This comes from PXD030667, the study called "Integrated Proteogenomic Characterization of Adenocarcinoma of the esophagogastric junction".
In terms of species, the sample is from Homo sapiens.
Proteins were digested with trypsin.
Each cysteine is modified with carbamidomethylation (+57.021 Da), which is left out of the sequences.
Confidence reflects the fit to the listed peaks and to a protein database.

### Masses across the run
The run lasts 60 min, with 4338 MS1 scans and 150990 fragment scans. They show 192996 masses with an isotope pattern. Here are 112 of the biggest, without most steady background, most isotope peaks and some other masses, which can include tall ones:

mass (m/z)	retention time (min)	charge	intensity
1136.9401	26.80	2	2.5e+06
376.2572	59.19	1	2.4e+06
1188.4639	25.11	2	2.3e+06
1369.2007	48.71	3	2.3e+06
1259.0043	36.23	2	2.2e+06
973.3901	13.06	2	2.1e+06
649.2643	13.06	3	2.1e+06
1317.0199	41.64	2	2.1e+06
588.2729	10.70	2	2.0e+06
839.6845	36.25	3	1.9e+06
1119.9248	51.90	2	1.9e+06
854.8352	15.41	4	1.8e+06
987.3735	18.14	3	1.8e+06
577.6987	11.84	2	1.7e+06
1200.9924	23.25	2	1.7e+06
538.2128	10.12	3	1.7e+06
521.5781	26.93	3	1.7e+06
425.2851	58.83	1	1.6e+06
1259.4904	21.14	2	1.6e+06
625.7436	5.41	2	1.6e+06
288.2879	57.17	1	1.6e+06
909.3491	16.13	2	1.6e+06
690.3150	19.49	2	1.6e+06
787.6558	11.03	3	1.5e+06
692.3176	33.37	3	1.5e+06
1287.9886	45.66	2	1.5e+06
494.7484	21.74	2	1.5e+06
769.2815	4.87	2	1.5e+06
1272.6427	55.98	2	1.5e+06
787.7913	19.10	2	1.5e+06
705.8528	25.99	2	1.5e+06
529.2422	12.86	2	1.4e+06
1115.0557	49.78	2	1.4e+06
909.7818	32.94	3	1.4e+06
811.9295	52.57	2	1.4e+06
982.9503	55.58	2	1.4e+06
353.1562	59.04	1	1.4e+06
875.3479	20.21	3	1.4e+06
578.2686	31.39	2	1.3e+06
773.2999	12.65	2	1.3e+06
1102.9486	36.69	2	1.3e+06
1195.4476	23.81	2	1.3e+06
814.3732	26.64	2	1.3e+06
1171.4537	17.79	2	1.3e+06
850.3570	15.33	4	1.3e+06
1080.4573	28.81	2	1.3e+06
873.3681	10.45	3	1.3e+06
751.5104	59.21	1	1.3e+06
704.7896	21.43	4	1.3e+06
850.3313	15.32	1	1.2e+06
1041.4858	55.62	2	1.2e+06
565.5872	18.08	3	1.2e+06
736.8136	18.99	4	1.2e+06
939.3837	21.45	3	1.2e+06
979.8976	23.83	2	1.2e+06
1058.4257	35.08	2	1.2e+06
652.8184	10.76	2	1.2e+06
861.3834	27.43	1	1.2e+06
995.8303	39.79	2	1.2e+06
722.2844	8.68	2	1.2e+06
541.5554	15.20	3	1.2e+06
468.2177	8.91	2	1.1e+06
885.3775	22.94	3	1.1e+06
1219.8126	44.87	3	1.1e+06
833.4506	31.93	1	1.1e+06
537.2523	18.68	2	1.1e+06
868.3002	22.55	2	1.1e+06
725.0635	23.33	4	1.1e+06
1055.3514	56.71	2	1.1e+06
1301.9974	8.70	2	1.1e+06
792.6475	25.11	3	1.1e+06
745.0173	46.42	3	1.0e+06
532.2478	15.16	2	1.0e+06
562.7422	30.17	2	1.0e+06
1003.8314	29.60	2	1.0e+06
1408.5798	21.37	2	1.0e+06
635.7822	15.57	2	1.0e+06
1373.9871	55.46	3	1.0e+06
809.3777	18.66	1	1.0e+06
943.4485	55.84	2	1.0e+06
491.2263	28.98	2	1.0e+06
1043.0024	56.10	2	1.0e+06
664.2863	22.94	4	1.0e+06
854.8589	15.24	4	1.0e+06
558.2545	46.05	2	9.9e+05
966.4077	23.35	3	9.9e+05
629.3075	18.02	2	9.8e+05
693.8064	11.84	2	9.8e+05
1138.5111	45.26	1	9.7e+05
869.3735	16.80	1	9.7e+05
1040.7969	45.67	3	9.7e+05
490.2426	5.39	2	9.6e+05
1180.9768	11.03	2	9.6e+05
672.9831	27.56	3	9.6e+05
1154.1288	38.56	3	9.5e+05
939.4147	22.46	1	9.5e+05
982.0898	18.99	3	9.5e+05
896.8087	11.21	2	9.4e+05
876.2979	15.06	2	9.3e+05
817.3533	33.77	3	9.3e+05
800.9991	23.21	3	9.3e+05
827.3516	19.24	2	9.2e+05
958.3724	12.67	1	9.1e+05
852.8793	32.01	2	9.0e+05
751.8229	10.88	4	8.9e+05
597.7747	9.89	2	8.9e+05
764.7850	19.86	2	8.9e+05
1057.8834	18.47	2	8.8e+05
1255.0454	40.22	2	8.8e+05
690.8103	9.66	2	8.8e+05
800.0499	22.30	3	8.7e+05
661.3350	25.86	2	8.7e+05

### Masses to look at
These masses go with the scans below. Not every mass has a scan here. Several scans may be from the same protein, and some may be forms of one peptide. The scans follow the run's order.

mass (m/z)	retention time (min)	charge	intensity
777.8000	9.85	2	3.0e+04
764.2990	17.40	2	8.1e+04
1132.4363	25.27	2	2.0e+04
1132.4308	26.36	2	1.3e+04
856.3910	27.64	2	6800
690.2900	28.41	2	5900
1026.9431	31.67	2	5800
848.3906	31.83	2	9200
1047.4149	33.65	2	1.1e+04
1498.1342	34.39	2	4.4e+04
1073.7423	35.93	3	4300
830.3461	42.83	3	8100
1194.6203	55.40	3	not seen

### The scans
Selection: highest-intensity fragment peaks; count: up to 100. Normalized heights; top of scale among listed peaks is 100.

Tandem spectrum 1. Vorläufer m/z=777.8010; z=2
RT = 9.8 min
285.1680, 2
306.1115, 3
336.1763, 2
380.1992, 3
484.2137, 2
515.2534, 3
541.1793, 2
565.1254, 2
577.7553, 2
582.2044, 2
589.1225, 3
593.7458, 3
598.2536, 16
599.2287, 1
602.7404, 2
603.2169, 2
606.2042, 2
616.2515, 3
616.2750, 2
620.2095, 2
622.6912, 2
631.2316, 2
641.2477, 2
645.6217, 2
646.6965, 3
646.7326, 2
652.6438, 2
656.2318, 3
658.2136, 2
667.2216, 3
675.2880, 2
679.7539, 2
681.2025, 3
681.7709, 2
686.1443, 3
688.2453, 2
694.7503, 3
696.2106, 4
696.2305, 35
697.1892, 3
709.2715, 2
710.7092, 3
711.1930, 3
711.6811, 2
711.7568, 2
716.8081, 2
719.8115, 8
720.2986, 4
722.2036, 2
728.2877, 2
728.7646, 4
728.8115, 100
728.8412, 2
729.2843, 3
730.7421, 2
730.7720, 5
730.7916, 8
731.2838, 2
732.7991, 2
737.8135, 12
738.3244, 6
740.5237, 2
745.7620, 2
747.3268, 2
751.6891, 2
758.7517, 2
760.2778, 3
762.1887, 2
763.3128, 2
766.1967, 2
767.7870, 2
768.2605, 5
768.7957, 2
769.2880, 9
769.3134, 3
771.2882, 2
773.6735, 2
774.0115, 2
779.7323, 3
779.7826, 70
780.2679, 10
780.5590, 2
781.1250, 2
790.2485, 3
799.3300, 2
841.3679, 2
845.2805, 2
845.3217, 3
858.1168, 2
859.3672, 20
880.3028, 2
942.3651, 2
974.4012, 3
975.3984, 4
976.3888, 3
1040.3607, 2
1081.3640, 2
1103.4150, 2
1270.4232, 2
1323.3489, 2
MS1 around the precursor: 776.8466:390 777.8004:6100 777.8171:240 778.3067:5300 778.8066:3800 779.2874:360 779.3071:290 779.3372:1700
Likeliest peptide: RQS(ph)EDPSCPNER 90%
Peak identities: 285.1680 is b2, 515.2534 is y4, 598.2536 is b5-H3PO4, 675.2880 is y5, 696.2305 is b5, 728.8115 is parent-H3PO4++, 768.7957 is parent-H2O++, 769.2880 is parent-NH3++, 841.3679 is y7-H2O, 859.3672 is y7, 880.3028 is b7, 942.3651 is b8-H3PO4, 974.4012 is y8, 975.3984 is y8 isotope, 1040.3607 is b8, 1103.4150 is y9, 1270.4232 is y10

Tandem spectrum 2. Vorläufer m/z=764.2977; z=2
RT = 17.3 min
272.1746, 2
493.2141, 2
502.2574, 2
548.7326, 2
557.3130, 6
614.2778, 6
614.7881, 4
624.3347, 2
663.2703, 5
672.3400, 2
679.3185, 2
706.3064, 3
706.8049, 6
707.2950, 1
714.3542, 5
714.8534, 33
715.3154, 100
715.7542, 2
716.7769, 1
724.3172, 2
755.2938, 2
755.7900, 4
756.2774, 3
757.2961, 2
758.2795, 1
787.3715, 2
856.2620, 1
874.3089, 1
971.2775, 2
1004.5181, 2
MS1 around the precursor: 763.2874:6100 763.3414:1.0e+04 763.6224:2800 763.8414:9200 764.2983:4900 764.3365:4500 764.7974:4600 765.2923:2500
Likeliest peptide: SDLES(ph)EDDERPR 99%
Peak identities: 272.1746 is y2, 493.2141 is y8-H3PO4++, 557.3130 is y4, 614.2778 is y10-H3PO4++, 663.2703 is y10++, 672.3400 is y5, 715.3154 is parent-H3PO4++, 755.2938 is parent-H2O++, 755.7900 is parent-NH3++, 758.2795 is b7-H3PO4, 787.3715 is y6, 856.2620 is b7, 971.2775 is b8

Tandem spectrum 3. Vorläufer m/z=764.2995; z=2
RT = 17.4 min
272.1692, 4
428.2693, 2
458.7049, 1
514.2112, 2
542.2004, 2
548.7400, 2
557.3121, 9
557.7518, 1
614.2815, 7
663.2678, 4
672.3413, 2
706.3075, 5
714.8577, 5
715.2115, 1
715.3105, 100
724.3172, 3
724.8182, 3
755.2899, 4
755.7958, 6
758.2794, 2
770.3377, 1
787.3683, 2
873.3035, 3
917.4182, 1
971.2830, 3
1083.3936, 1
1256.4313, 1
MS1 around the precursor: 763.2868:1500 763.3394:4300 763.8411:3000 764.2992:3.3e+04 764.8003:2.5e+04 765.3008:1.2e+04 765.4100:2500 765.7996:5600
The same precursor as scan 2 and at about the same time. Shared peaks include scan 2's b8, y2, y4, y5, y6 and y10++.
Likeliest peptide: SDLES(ph)EDDERPR 99%
Peak identities: 272.1692 is y2, 428.2693 is y3, 458.7049 is y7++, 514.2112 is b5-H3PO4, 542.2004 is y8++, 557.3121 is y4, 557.7518 is y9-H3PO4++, 614.2815 is y10-H3PO4++, 663.2678 is y10++, 672.3413 is y5, 715.3105 is parent-H3PO4++, 755.2899 is parent-H2O++, 755.7958 is parent-NH3++, 758.2794 is b7-H3PO4, 770.3377 is y6-NH3, 787.3683 is y6, 873.3035 is b8-H3PO4, 971.2830 is b8, 1083.3936 is y8, 1256.4313 is b10

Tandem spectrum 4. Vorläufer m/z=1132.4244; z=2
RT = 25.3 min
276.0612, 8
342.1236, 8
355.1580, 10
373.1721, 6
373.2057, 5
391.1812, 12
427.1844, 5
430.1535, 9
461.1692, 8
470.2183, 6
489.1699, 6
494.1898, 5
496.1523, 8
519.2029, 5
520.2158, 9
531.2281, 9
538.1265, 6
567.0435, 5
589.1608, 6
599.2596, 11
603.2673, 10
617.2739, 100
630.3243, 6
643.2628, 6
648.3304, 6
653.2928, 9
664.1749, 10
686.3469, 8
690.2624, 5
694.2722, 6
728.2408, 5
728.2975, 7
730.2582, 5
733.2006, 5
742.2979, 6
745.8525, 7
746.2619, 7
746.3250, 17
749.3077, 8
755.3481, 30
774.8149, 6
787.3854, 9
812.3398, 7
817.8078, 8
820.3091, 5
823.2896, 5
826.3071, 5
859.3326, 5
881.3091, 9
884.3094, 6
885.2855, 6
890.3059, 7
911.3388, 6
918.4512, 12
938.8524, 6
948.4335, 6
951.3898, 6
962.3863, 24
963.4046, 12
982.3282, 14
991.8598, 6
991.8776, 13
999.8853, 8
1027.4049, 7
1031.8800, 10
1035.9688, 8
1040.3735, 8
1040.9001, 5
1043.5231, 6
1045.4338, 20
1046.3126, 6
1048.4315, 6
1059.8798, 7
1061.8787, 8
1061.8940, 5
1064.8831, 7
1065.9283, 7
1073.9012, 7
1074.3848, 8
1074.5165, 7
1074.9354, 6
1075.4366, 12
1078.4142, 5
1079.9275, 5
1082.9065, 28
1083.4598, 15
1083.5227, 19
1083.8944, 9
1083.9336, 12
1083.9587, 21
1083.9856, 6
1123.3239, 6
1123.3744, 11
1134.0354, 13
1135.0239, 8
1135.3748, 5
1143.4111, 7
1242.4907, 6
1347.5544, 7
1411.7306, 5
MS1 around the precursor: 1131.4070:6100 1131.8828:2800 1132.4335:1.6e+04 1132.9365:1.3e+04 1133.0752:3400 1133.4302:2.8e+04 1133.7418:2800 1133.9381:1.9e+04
Likeliest peptide: AISEDSGCDSVT(ph)DTEPEDEK 90% or AISEDSGCDSVTDT(ph)EPEDEK 5%
Too few site-determining ions to place the modification firmly.
Peak identities (first sequence): 373.1721 is y3-H2O, 391.1812 is y3, 520.2158 is y4, 599.2596 is y5-H2O, 603.2673 is b6, 617.2739 is y5, 728.2975 is y6-H2O, 746.3250 is y6, 820.3091 is b8, 962.3863 is y8, 1040.3735 is y18++, 1045.4338 is y9-H3PO4, 1143.4111 is y9, 1242.4907 is y10

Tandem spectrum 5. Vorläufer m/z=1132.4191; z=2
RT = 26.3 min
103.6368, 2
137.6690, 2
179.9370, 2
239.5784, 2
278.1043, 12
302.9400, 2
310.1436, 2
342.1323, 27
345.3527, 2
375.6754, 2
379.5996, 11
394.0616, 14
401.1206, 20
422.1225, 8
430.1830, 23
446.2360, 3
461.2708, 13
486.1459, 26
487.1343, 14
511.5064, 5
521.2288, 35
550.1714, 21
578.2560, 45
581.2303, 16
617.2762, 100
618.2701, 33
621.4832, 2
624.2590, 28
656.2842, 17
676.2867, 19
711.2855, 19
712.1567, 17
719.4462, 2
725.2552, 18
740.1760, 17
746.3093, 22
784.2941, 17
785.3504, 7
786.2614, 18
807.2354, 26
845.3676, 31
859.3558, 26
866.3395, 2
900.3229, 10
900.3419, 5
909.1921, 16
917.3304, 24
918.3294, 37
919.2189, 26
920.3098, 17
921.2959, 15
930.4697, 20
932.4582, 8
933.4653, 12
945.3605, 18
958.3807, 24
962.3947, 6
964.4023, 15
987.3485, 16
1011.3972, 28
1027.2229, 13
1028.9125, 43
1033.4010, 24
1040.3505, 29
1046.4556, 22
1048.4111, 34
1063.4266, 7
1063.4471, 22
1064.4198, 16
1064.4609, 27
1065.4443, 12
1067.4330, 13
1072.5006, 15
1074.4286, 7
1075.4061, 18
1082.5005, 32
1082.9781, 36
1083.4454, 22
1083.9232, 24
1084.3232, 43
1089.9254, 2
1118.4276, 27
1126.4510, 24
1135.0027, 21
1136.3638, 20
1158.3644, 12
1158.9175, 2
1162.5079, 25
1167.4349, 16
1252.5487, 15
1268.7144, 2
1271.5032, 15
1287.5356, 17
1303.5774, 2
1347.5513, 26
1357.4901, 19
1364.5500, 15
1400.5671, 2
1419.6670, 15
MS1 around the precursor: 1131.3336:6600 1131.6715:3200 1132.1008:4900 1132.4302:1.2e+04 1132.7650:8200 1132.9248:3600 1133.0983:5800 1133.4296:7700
Same precursor as scan 4. A modification may sit on another residue here, which would move the fragments between the two sites. Recurring here: scan 4's y5, y6, y8 and y18++.
Likeliest peptide: AISEDS(ph)GCDSVTDTEPEDEK 70% or AIS(ph)EDSGCDSVTDTEPEDEK 20%
Too few site-determining ions to place the modification firmly.
Peak identities (first sequence): 617.2762 is y5, 746.3093 is y6, 917.3304 is b9-H3PO4, 945.3605 is y8-NH3, 962.3947 is y8, 1040.3505 is y18++, 1063.4471 is y9, 1083.4454 is parent-H3PO4++, 1084.3232 is b10-H2O, 1162.5079 is y10, 1347.5513 is y12-NH3, 1364.5500 is y12

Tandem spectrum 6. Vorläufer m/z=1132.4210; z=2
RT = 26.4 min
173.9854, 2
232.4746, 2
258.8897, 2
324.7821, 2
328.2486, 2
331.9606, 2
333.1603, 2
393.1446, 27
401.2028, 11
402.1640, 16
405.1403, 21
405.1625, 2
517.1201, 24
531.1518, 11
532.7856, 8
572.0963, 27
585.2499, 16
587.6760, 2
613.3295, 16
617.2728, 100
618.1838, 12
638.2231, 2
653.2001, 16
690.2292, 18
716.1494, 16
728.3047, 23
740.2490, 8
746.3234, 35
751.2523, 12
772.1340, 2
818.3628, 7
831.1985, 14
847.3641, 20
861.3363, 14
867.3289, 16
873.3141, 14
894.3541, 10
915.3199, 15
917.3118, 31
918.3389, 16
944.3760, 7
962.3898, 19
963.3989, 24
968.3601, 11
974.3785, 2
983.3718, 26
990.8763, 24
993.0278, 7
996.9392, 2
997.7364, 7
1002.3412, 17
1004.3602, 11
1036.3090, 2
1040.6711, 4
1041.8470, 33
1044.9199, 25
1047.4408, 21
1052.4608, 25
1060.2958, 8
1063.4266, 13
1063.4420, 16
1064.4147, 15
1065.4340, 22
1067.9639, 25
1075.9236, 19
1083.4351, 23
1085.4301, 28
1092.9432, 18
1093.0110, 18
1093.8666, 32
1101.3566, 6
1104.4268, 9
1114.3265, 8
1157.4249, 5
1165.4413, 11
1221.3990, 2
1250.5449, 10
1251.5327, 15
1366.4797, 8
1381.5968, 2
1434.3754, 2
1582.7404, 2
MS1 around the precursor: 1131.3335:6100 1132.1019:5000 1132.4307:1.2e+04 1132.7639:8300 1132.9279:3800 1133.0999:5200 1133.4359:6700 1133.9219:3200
The same precursor as scan 4. A modification may sit on another residue here, which would move the fragments between the two sites. Shared peaks include that scan's y5, y6 and y8.
Likeliest peptide: AISEDS(ph)GCDSVTDTEPEDEK 70% or AISEDSGCDS(ph)VTDTEPEDEK 20%
Too few site-determining ions to place the modification firmly.
Peak identities (first sequence): 401.2028 is b4, 585.2499 is b6-H3PO4, 617.2728 is y5, 728.3047 is y6-H2O, 740.2490 is b7, 746.3234 is y6, 847.3641 is y7, 944.3760 is y8-H2O, 962.3898 is y8, 1004.3602 is b10-H3PO4, 1063.4420 is y9, 1083.4351 is parent-H3PO4++

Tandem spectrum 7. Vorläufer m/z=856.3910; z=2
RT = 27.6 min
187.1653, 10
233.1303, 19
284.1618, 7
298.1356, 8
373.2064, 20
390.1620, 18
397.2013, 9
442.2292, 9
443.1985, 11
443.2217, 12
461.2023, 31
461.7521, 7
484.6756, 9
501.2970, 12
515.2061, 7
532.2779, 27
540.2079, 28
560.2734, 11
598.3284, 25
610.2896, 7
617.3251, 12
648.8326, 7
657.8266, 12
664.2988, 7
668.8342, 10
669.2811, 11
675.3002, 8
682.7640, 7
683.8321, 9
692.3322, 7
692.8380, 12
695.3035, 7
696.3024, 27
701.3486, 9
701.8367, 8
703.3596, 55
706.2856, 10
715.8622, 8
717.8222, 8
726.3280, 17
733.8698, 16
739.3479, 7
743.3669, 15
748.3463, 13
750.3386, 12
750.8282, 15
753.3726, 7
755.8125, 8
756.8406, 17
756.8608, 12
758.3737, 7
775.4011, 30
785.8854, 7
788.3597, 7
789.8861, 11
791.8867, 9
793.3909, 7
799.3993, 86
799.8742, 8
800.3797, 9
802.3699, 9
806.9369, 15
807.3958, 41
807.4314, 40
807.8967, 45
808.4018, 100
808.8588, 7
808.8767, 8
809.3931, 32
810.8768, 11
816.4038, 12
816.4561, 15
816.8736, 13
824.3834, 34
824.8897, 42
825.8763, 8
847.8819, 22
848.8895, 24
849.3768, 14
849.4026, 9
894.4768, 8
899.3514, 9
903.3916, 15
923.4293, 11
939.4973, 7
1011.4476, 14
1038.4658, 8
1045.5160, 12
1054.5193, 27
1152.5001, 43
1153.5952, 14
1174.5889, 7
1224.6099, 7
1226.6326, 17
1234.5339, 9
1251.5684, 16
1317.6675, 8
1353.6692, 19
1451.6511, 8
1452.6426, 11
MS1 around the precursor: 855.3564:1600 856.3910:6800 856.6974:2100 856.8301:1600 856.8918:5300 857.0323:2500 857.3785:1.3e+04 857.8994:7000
Likeliest peptide: M(ox)IEAVDNNLRPKS(ph)E 99%
Peak identities: 233.1303 is a2, 390.1620 is b3, 442.2292 is y4-H3PO4, 443.1985 is b4-H2O, 461.2023 is b4, 532.2779 is a5, 540.2079 is y4, 560.2734 is b5, 598.3284 is y5-H3PO4, 675.3002 is b6, 696.3024 is y5, 717.8222 is y12-NH3++, 726.3280 is y12++, 733.8698 is b13-H3PO4++, 807.3958 is parent-H3PO4++, 807.8967 is parent-H3PO4++ isotope, 809.3931 is y6, 824.3834 is parent-CH4SO++, 824.8897 is parent-CH4SO++ isotope, 847.8819 is parent-NH3++, 903.3916 is b8, 923.4293 is y7, 939.4973 is y8-H3PO4, 1054.5193 is y9-H3PO4, 1152.5001 is y9, 1153.5952 is y10-H3PO4, 1224.6099 is y11-H3PO4, 1234.5339 is y10-NH3, 1251.5684 is y10, 1353.6692 is y12-H3PO4, 1451.6511 is y12, 1452.6426 is y12 isotope

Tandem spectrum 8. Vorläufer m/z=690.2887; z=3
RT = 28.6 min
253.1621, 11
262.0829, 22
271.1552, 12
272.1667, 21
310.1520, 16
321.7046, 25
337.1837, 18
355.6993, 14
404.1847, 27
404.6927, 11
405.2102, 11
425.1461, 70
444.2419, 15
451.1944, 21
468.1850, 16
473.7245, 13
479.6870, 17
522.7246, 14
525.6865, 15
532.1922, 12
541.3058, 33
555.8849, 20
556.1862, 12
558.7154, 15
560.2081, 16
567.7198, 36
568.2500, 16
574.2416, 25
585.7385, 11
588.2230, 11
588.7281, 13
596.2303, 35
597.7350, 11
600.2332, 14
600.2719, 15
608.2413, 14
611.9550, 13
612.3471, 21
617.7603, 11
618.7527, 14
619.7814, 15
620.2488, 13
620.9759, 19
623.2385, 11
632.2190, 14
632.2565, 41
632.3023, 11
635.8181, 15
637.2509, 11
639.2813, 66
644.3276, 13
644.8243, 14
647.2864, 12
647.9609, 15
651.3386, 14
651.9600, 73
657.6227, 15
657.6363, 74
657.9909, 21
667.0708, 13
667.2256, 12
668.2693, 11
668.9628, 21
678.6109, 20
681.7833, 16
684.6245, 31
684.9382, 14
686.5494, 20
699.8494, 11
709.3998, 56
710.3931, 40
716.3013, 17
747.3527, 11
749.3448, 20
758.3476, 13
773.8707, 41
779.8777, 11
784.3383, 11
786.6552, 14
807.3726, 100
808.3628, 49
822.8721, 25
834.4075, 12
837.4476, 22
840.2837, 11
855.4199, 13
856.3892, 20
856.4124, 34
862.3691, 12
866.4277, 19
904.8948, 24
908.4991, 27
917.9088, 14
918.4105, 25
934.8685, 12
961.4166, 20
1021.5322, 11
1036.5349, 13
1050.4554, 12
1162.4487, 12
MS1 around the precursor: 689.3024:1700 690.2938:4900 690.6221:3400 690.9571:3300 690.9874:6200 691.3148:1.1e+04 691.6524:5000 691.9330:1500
Likeliest peptide: M(ox)NYMQNHQAGAPAPS(ph)LSR 50% or M(ox)NYMQNHQAGAPAPSLS(ph)R 45%
Too few site-determining ions to place the modification firmly.
Peak identities (first sequence): 262.0829 is b2, 271.1552 is y5-H3PO4++, 337.1837 is internal-APAP, 404.1847 is y7++, 425.1461 is b3, 468.1850 is b7++, 541.3058 is y5-H3PO4, 556.1862 is b4, 558.7154 is b9-H2O++, 567.7198 is b9++, 596.2303 is b10++, 612.3471 is y6-H3PO4, 620.2488 is b5-CH4SO, 623.2385 is b11-NH3++, 639.2813 is y5, 644.3276 is y13-H3PO4++, 644.8243 is y13-H3PO4++ isotope, 657.6363 is parent-H3PO4+++, 667.2256 is b5-NH3, 668.9628 is parent-CH4SO+++, 684.6245 is parent-NH3+++, 709.3998 is y7-H3PO4, 773.8707 is y15-H3PO4++, 807.3726 is y7, 822.8721 is y15++, 837.4476 is y9-H3PO4, 855.4199 is y16-H3PO4++, 908.4991 is y10-H3PO4, 918.4105 is y9-NH3, 961.4166 is y17++, 1036.5349 is y11-H3PO4

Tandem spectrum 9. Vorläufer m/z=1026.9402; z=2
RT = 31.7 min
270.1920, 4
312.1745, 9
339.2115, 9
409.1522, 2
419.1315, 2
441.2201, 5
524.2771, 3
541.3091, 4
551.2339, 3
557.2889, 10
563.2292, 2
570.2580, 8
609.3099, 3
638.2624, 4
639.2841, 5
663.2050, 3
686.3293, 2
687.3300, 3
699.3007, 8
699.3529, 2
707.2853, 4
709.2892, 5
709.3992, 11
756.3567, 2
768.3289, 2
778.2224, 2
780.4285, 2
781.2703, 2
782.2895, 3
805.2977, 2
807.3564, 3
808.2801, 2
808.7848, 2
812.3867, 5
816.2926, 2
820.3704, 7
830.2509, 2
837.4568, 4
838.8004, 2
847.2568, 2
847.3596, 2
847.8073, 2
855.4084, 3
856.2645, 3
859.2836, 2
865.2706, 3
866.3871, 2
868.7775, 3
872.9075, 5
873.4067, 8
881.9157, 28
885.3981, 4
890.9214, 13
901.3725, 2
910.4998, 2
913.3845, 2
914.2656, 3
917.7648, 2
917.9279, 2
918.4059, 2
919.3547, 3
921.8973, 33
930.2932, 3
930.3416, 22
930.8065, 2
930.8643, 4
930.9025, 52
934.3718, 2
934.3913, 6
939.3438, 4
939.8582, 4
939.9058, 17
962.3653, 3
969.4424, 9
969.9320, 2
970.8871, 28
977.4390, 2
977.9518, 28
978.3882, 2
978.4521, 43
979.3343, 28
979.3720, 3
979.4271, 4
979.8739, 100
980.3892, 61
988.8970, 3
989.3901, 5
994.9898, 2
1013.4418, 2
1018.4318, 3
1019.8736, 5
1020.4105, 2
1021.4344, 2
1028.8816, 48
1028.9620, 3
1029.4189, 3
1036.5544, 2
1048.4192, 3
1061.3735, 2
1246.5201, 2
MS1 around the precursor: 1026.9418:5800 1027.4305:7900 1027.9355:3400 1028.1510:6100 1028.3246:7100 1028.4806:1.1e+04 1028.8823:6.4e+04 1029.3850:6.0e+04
Likeliest peptide: MNYMQNHQAGAPAPSLS(ph)R 50% or MNYMQNHQAGAPAPS(ph)LSR 40%
Too few site-determining ions to place the modification firmly.
Peak identities (first sequence): 409.1522 is b3, 541.3091 is y5-H3PO4, 639.2841 is y5, 699.3007 is b13-NH3++, 709.3992 is y7-H3PO4, 780.4285 is y8-H3PO4, 782.2895 is b6, 837.4568 is y9-H3PO4, 855.4084 is y16-H3PO4++, 918.4059 is y9-NH3, 919.3547 is b7, 930.8643 is b17-H2O++, 977.9518 is parent-H3PO4++, 978.4521 is parent-H3PO4++ isotope, 1018.4318 is parent-NH3++, 1029.4189 is b8-H2O, 1036.5544 is y11-H3PO4, 1246.5201 is b11

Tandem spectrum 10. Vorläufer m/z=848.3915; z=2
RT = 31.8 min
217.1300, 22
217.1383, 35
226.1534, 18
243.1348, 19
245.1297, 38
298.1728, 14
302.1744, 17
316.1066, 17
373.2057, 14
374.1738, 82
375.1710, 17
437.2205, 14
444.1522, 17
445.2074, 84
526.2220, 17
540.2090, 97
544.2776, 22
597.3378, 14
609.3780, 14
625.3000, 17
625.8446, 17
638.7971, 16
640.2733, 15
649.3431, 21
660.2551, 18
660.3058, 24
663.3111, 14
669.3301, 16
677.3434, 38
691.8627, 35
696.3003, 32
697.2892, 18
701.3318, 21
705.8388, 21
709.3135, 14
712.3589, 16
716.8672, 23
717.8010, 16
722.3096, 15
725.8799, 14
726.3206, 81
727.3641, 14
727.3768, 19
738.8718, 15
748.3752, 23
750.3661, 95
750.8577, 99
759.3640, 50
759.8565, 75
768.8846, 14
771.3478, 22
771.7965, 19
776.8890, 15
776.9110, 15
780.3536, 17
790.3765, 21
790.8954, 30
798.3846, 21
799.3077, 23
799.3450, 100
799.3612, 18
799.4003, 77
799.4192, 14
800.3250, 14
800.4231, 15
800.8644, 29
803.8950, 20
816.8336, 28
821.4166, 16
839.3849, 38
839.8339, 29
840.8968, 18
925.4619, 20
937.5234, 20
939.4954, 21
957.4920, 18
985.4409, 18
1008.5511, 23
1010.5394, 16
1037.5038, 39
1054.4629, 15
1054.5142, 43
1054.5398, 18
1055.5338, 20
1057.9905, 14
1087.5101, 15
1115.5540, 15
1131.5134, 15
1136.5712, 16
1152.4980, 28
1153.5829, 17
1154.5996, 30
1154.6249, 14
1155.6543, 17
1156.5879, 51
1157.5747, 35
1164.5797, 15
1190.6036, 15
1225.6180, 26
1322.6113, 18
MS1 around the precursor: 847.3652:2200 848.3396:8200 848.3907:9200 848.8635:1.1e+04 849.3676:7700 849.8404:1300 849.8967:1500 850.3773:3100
Relative to scan 7, this peptide measures about 16.00 Da lighter. Shared peaks include that scan's y4, y5, y9 and y12++. Moved by the same mass: scan 7's b4 to 445.2074, b5 to 544.2776.
Likeliest peptide: MIEAVDNNLRPKS(ph)E 99%
Peak identities: 217.1383 is a2, 245.1297 is b2, 374.1738 is b3, 445.2074 is b4, 540.2090 is y4, 544.2776 is b5, 677.3434 is y12-H3PO4++, 696.3003 is y5, 725.8799 is b13-H3PO4++, 726.3206 is y12++, 799.4003 is parent-H3PO4++, 839.3849 is parent-H2O++, 939.4954 is y8-H3PO4, 1054.5398 is y9-H3PO4, 1055.5338 is y9-H3PO4 isotope, 1152.4980 is y9, 1153.5829 is y10-H3PO4, 1156.5879 is b10, 1322.6113 is y11

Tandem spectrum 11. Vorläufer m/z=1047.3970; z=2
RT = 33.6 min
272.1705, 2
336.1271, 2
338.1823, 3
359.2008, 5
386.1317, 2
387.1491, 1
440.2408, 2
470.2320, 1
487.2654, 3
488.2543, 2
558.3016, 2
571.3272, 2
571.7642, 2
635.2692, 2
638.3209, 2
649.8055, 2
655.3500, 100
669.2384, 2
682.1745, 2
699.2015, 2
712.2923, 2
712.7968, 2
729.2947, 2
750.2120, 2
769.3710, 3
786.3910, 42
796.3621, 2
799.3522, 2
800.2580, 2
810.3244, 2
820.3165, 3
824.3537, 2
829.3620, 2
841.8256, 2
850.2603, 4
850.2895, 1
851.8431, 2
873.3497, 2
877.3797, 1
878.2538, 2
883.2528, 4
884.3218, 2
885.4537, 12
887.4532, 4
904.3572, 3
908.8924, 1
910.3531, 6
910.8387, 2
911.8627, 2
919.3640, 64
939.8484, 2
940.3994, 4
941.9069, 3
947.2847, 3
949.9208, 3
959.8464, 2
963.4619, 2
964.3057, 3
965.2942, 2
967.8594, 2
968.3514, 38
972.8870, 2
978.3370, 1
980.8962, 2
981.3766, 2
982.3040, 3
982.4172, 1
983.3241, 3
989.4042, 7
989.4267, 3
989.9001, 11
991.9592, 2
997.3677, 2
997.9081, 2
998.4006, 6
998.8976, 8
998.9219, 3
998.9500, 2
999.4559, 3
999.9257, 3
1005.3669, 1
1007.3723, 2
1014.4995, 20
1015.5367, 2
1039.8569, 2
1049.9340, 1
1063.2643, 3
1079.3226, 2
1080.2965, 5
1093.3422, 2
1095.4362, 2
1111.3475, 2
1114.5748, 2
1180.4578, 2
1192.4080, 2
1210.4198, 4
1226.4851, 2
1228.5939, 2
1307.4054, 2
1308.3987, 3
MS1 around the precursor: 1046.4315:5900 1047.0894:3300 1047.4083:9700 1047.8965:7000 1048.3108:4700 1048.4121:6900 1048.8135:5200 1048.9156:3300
Likeliest peptide: NTSS(ph)DNS(ph)DVEVMPAQSPR 50% or NTS(ph)SDNS(ph)DVEVMPAQSPR 25% or NT(ph)SSDNS(ph)DVEVMPAQSPR 15%
Too few site-determining ions to place the modification firmly.
Peak identities (first sequence): 272.1705 is y2, 359.2008 is y3, 470.2320 is y4-NH3, 487.2654 is y4, 558.3016 is y5, 638.3209 is y6-NH3, 655.3500 is y6, 682.1745 is b6-NH3, 699.2015 is b6, 769.3710 is y7-NH3, 786.3910 is y7, 885.4537 is y8, 939.8484 is y16++, 981.3766 is y17-H2O++, 982.3040 is b9-H3PO4, 998.4006 is parent-H3PO4++, 998.8976 is parent-H3PO4++ isotope, 1014.4995 is y9, 1063.2643 is b9-NH3, 1080.2965 is b9, 1111.3475 is b10-H3PO4, 1210.4198 is b11-H3PO4, 1228.5939 is y11, 1308.3987 is b11

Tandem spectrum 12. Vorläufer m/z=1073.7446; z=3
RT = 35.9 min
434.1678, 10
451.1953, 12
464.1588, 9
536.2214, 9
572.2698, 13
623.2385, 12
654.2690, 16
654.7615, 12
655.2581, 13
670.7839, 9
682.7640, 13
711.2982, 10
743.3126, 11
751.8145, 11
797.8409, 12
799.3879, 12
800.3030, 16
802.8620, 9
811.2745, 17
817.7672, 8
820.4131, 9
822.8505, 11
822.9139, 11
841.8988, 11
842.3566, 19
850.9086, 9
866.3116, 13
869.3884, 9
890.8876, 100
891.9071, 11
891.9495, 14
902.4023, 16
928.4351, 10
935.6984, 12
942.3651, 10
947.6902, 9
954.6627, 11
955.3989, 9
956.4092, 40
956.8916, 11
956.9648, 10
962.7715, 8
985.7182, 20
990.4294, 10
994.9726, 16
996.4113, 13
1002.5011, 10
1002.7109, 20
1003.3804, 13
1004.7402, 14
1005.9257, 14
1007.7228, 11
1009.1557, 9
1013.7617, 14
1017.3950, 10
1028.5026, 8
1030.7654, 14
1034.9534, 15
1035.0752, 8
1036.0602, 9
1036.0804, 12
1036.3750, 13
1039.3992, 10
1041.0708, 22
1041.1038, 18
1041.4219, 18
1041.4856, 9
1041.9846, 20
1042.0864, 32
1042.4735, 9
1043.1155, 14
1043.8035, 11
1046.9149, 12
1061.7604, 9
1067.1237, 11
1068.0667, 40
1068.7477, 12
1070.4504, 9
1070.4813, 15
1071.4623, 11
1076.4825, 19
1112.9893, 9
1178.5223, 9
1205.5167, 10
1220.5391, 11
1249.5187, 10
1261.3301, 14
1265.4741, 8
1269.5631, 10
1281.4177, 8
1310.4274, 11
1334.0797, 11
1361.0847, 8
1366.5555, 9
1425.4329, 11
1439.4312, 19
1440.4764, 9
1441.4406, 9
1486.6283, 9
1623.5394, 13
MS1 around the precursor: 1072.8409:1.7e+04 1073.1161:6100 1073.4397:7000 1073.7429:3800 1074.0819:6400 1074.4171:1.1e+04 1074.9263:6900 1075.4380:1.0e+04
Likeliest peptide: NTSS(ph)DNS(ph)DVEVMPAQS(ph)PREDEESSIQK 15% or NTS(ph)SDNS(ph)DVEVMPAQS(ph)PREDEESSIQK 10% or NTS(ph)S(ph)DNSDVEVMPAQS(ph)PREDEESSIQK 10% or NT(ph)SSDNS(ph)DVEVMPAQS(ph)PREDEESSIQK 5% or other 60%
Too few site-determining ions to place the modification firmly.
Peak identities (first sequence): 797.8409 is y13-H2O++, 820.4131 is y7, 841.8988 is y15-H3PO4++, 842.3566 is y14++, 890.8876 is y15++, 956.4092 is y16++, 956.9648 is y17-H3PO4++, 1005.9257 is y17++, 1041.0708 is parent-H3PO4+++, 1068.0667 is parent-NH3+++, 1070.4813 is y18++, 1366.5555 is y23-H2O++, 1439.4312 is b12

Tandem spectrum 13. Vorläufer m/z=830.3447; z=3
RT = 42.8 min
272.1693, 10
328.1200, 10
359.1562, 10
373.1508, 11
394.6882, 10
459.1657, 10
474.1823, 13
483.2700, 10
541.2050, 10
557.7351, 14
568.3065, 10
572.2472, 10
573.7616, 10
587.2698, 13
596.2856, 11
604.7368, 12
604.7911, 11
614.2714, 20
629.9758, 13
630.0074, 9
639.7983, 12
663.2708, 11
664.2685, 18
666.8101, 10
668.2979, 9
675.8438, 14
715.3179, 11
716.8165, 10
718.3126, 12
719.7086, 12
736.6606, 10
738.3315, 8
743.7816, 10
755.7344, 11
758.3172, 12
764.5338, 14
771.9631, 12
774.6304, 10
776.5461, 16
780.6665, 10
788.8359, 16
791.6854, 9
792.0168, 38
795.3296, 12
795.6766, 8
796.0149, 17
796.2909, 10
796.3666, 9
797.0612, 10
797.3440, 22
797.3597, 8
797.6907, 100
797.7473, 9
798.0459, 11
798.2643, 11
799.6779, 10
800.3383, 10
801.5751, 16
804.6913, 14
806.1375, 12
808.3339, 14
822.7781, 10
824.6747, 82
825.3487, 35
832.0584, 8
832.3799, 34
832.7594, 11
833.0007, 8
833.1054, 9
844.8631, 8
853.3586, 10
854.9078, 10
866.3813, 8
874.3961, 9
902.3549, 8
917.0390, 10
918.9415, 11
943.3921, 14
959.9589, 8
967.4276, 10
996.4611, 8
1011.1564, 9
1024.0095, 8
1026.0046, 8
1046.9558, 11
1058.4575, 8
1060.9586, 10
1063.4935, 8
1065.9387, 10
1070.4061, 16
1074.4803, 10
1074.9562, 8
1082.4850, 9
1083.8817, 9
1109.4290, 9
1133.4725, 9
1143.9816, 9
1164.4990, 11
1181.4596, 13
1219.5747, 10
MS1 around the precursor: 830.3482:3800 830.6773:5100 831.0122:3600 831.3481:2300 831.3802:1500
Likeliest peptide: KDDDLVEFSDLES(ph)EDDERPR 98%
Peak identities: 272.1693 is y2, 359.1562 is b3, 474.1823 is b4, 557.7351 is y9-H3PO4++, 573.7616 is b10-H2O++, 587.2698 is b5, 614.2714 is y10-H3PO4++, 663.2708 is y10++, 715.3179 is y12-H3PO4++, 738.3315 is b13-H3PO4++, 788.8359 is y13-H3PO4++, 797.3597 is b7-H2O, 797.6907 is parent-H3PO4+++, 824.6747 is parent-NH3+++, 853.3586 is y14-H3PO4++, 902.3549 is y14++, 943.3921 is y15-NH3++, 1065.9387 is y17++, 1074.4803 is y18-H3PO4++, 1109.4290 is b18++, 1164.4990 is b10

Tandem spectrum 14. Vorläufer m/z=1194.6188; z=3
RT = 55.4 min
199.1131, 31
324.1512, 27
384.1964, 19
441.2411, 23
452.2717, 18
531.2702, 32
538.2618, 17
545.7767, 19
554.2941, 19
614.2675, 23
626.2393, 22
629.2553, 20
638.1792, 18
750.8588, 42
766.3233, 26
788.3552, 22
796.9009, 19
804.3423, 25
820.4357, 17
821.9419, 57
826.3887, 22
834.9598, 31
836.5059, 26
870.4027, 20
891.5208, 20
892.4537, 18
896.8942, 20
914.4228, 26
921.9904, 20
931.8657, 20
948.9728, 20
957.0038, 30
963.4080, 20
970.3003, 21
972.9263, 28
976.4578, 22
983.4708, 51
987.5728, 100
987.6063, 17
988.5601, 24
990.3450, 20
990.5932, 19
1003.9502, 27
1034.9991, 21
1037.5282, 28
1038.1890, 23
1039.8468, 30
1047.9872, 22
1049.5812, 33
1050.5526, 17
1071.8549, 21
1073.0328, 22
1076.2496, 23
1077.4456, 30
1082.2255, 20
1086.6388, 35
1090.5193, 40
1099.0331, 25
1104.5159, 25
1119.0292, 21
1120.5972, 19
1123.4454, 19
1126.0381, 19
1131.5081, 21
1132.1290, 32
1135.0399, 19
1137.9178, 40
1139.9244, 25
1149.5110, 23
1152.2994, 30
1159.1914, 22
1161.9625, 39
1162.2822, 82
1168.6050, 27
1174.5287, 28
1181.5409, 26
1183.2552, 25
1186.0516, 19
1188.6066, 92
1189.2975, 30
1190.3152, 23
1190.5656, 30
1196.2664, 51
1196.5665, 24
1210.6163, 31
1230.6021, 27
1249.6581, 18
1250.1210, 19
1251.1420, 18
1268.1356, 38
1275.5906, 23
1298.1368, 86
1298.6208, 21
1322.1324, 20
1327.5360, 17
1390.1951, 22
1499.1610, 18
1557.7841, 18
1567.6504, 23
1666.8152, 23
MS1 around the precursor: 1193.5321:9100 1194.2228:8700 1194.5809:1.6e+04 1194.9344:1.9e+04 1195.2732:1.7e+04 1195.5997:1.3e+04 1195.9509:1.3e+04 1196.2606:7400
Likeliest peptide: T(ph)ASPLPLRPDAPVEKSPEETATQVPSLESLTLK 40% or TASPLPLRPDAPVEKS(ph)PEETATQVPSLESLTLK 15% or other 45%
Too few site-determining ions to place the modification firmly.
Peak identities (first sequence): 921.9904 is y17++, 987.5728 is y9, 1086.6388 is y10, 1161.9625 is parent-H3PO4+++, 1188.6066 is parent-H2O+++, 1298.1368 is b24++, 1390.1951 is b26++

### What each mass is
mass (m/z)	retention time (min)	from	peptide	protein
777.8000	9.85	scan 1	RQS(ph)EDPSCPNER	ANO6
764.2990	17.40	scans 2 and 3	SDLES(ph)EDDERPR	CHD8
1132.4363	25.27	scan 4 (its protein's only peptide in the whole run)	AISEDSGCDSVT(ph)DTEPEDEK (site uncertain)	PIK3AP1 (rests on one peptide)
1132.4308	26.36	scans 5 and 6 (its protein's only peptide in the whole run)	AISEDS(ph)GCDSVTDTEPEDEK (site uncertain)	PIK3AP1 (rests on one peptide)
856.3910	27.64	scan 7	M(ox)IEAVDNNLRPKS(ph)E	ANO6
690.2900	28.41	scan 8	M(ox)NYMQNHQAGAPAPS(ph)LSR (site uncertain)	CHD8
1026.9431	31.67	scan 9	MNYMQNHQAGAPAPSLS(ph)R (site uncertain)	CHD8
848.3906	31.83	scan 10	MIEAVDNNLRPKS(ph)E	ANO6
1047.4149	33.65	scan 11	NTSS(ph)DNS(ph)DVEVMPAQSPR (site uncertain)	CHD8
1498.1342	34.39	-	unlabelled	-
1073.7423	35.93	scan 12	NTSS(ph)DNS(ph)DVEVMPAQS(ph)PREDEESSIQK (only a guess)	CHD8, if the peptide is right
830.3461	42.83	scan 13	KDDDLVEFSDLES(ph)EDDERPR	CHD8
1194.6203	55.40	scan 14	T(ph)ASPLPLRPDAPVEKSPEETATQVPSLESLTLK (only a guess)	CHD8, if the peptide is right

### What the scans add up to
- Scans 1, 7 and 10: 2 peptides of Anoctamin-6 (ANO6, Q4KMQ2). These scans cover residues 254-265 and 897-910 of its 910 residues.
- Scans 2, 3, 8, 9, 11 and 13: 4 peptides of Chromodomain-helicase-DNA-binding protein 8 (CHD8, Q9HCK8). These scans cover residues 547-564, 1412-1431 and 1962-1979 of its 2581 residues. Scans 12 and 14 may belong here too.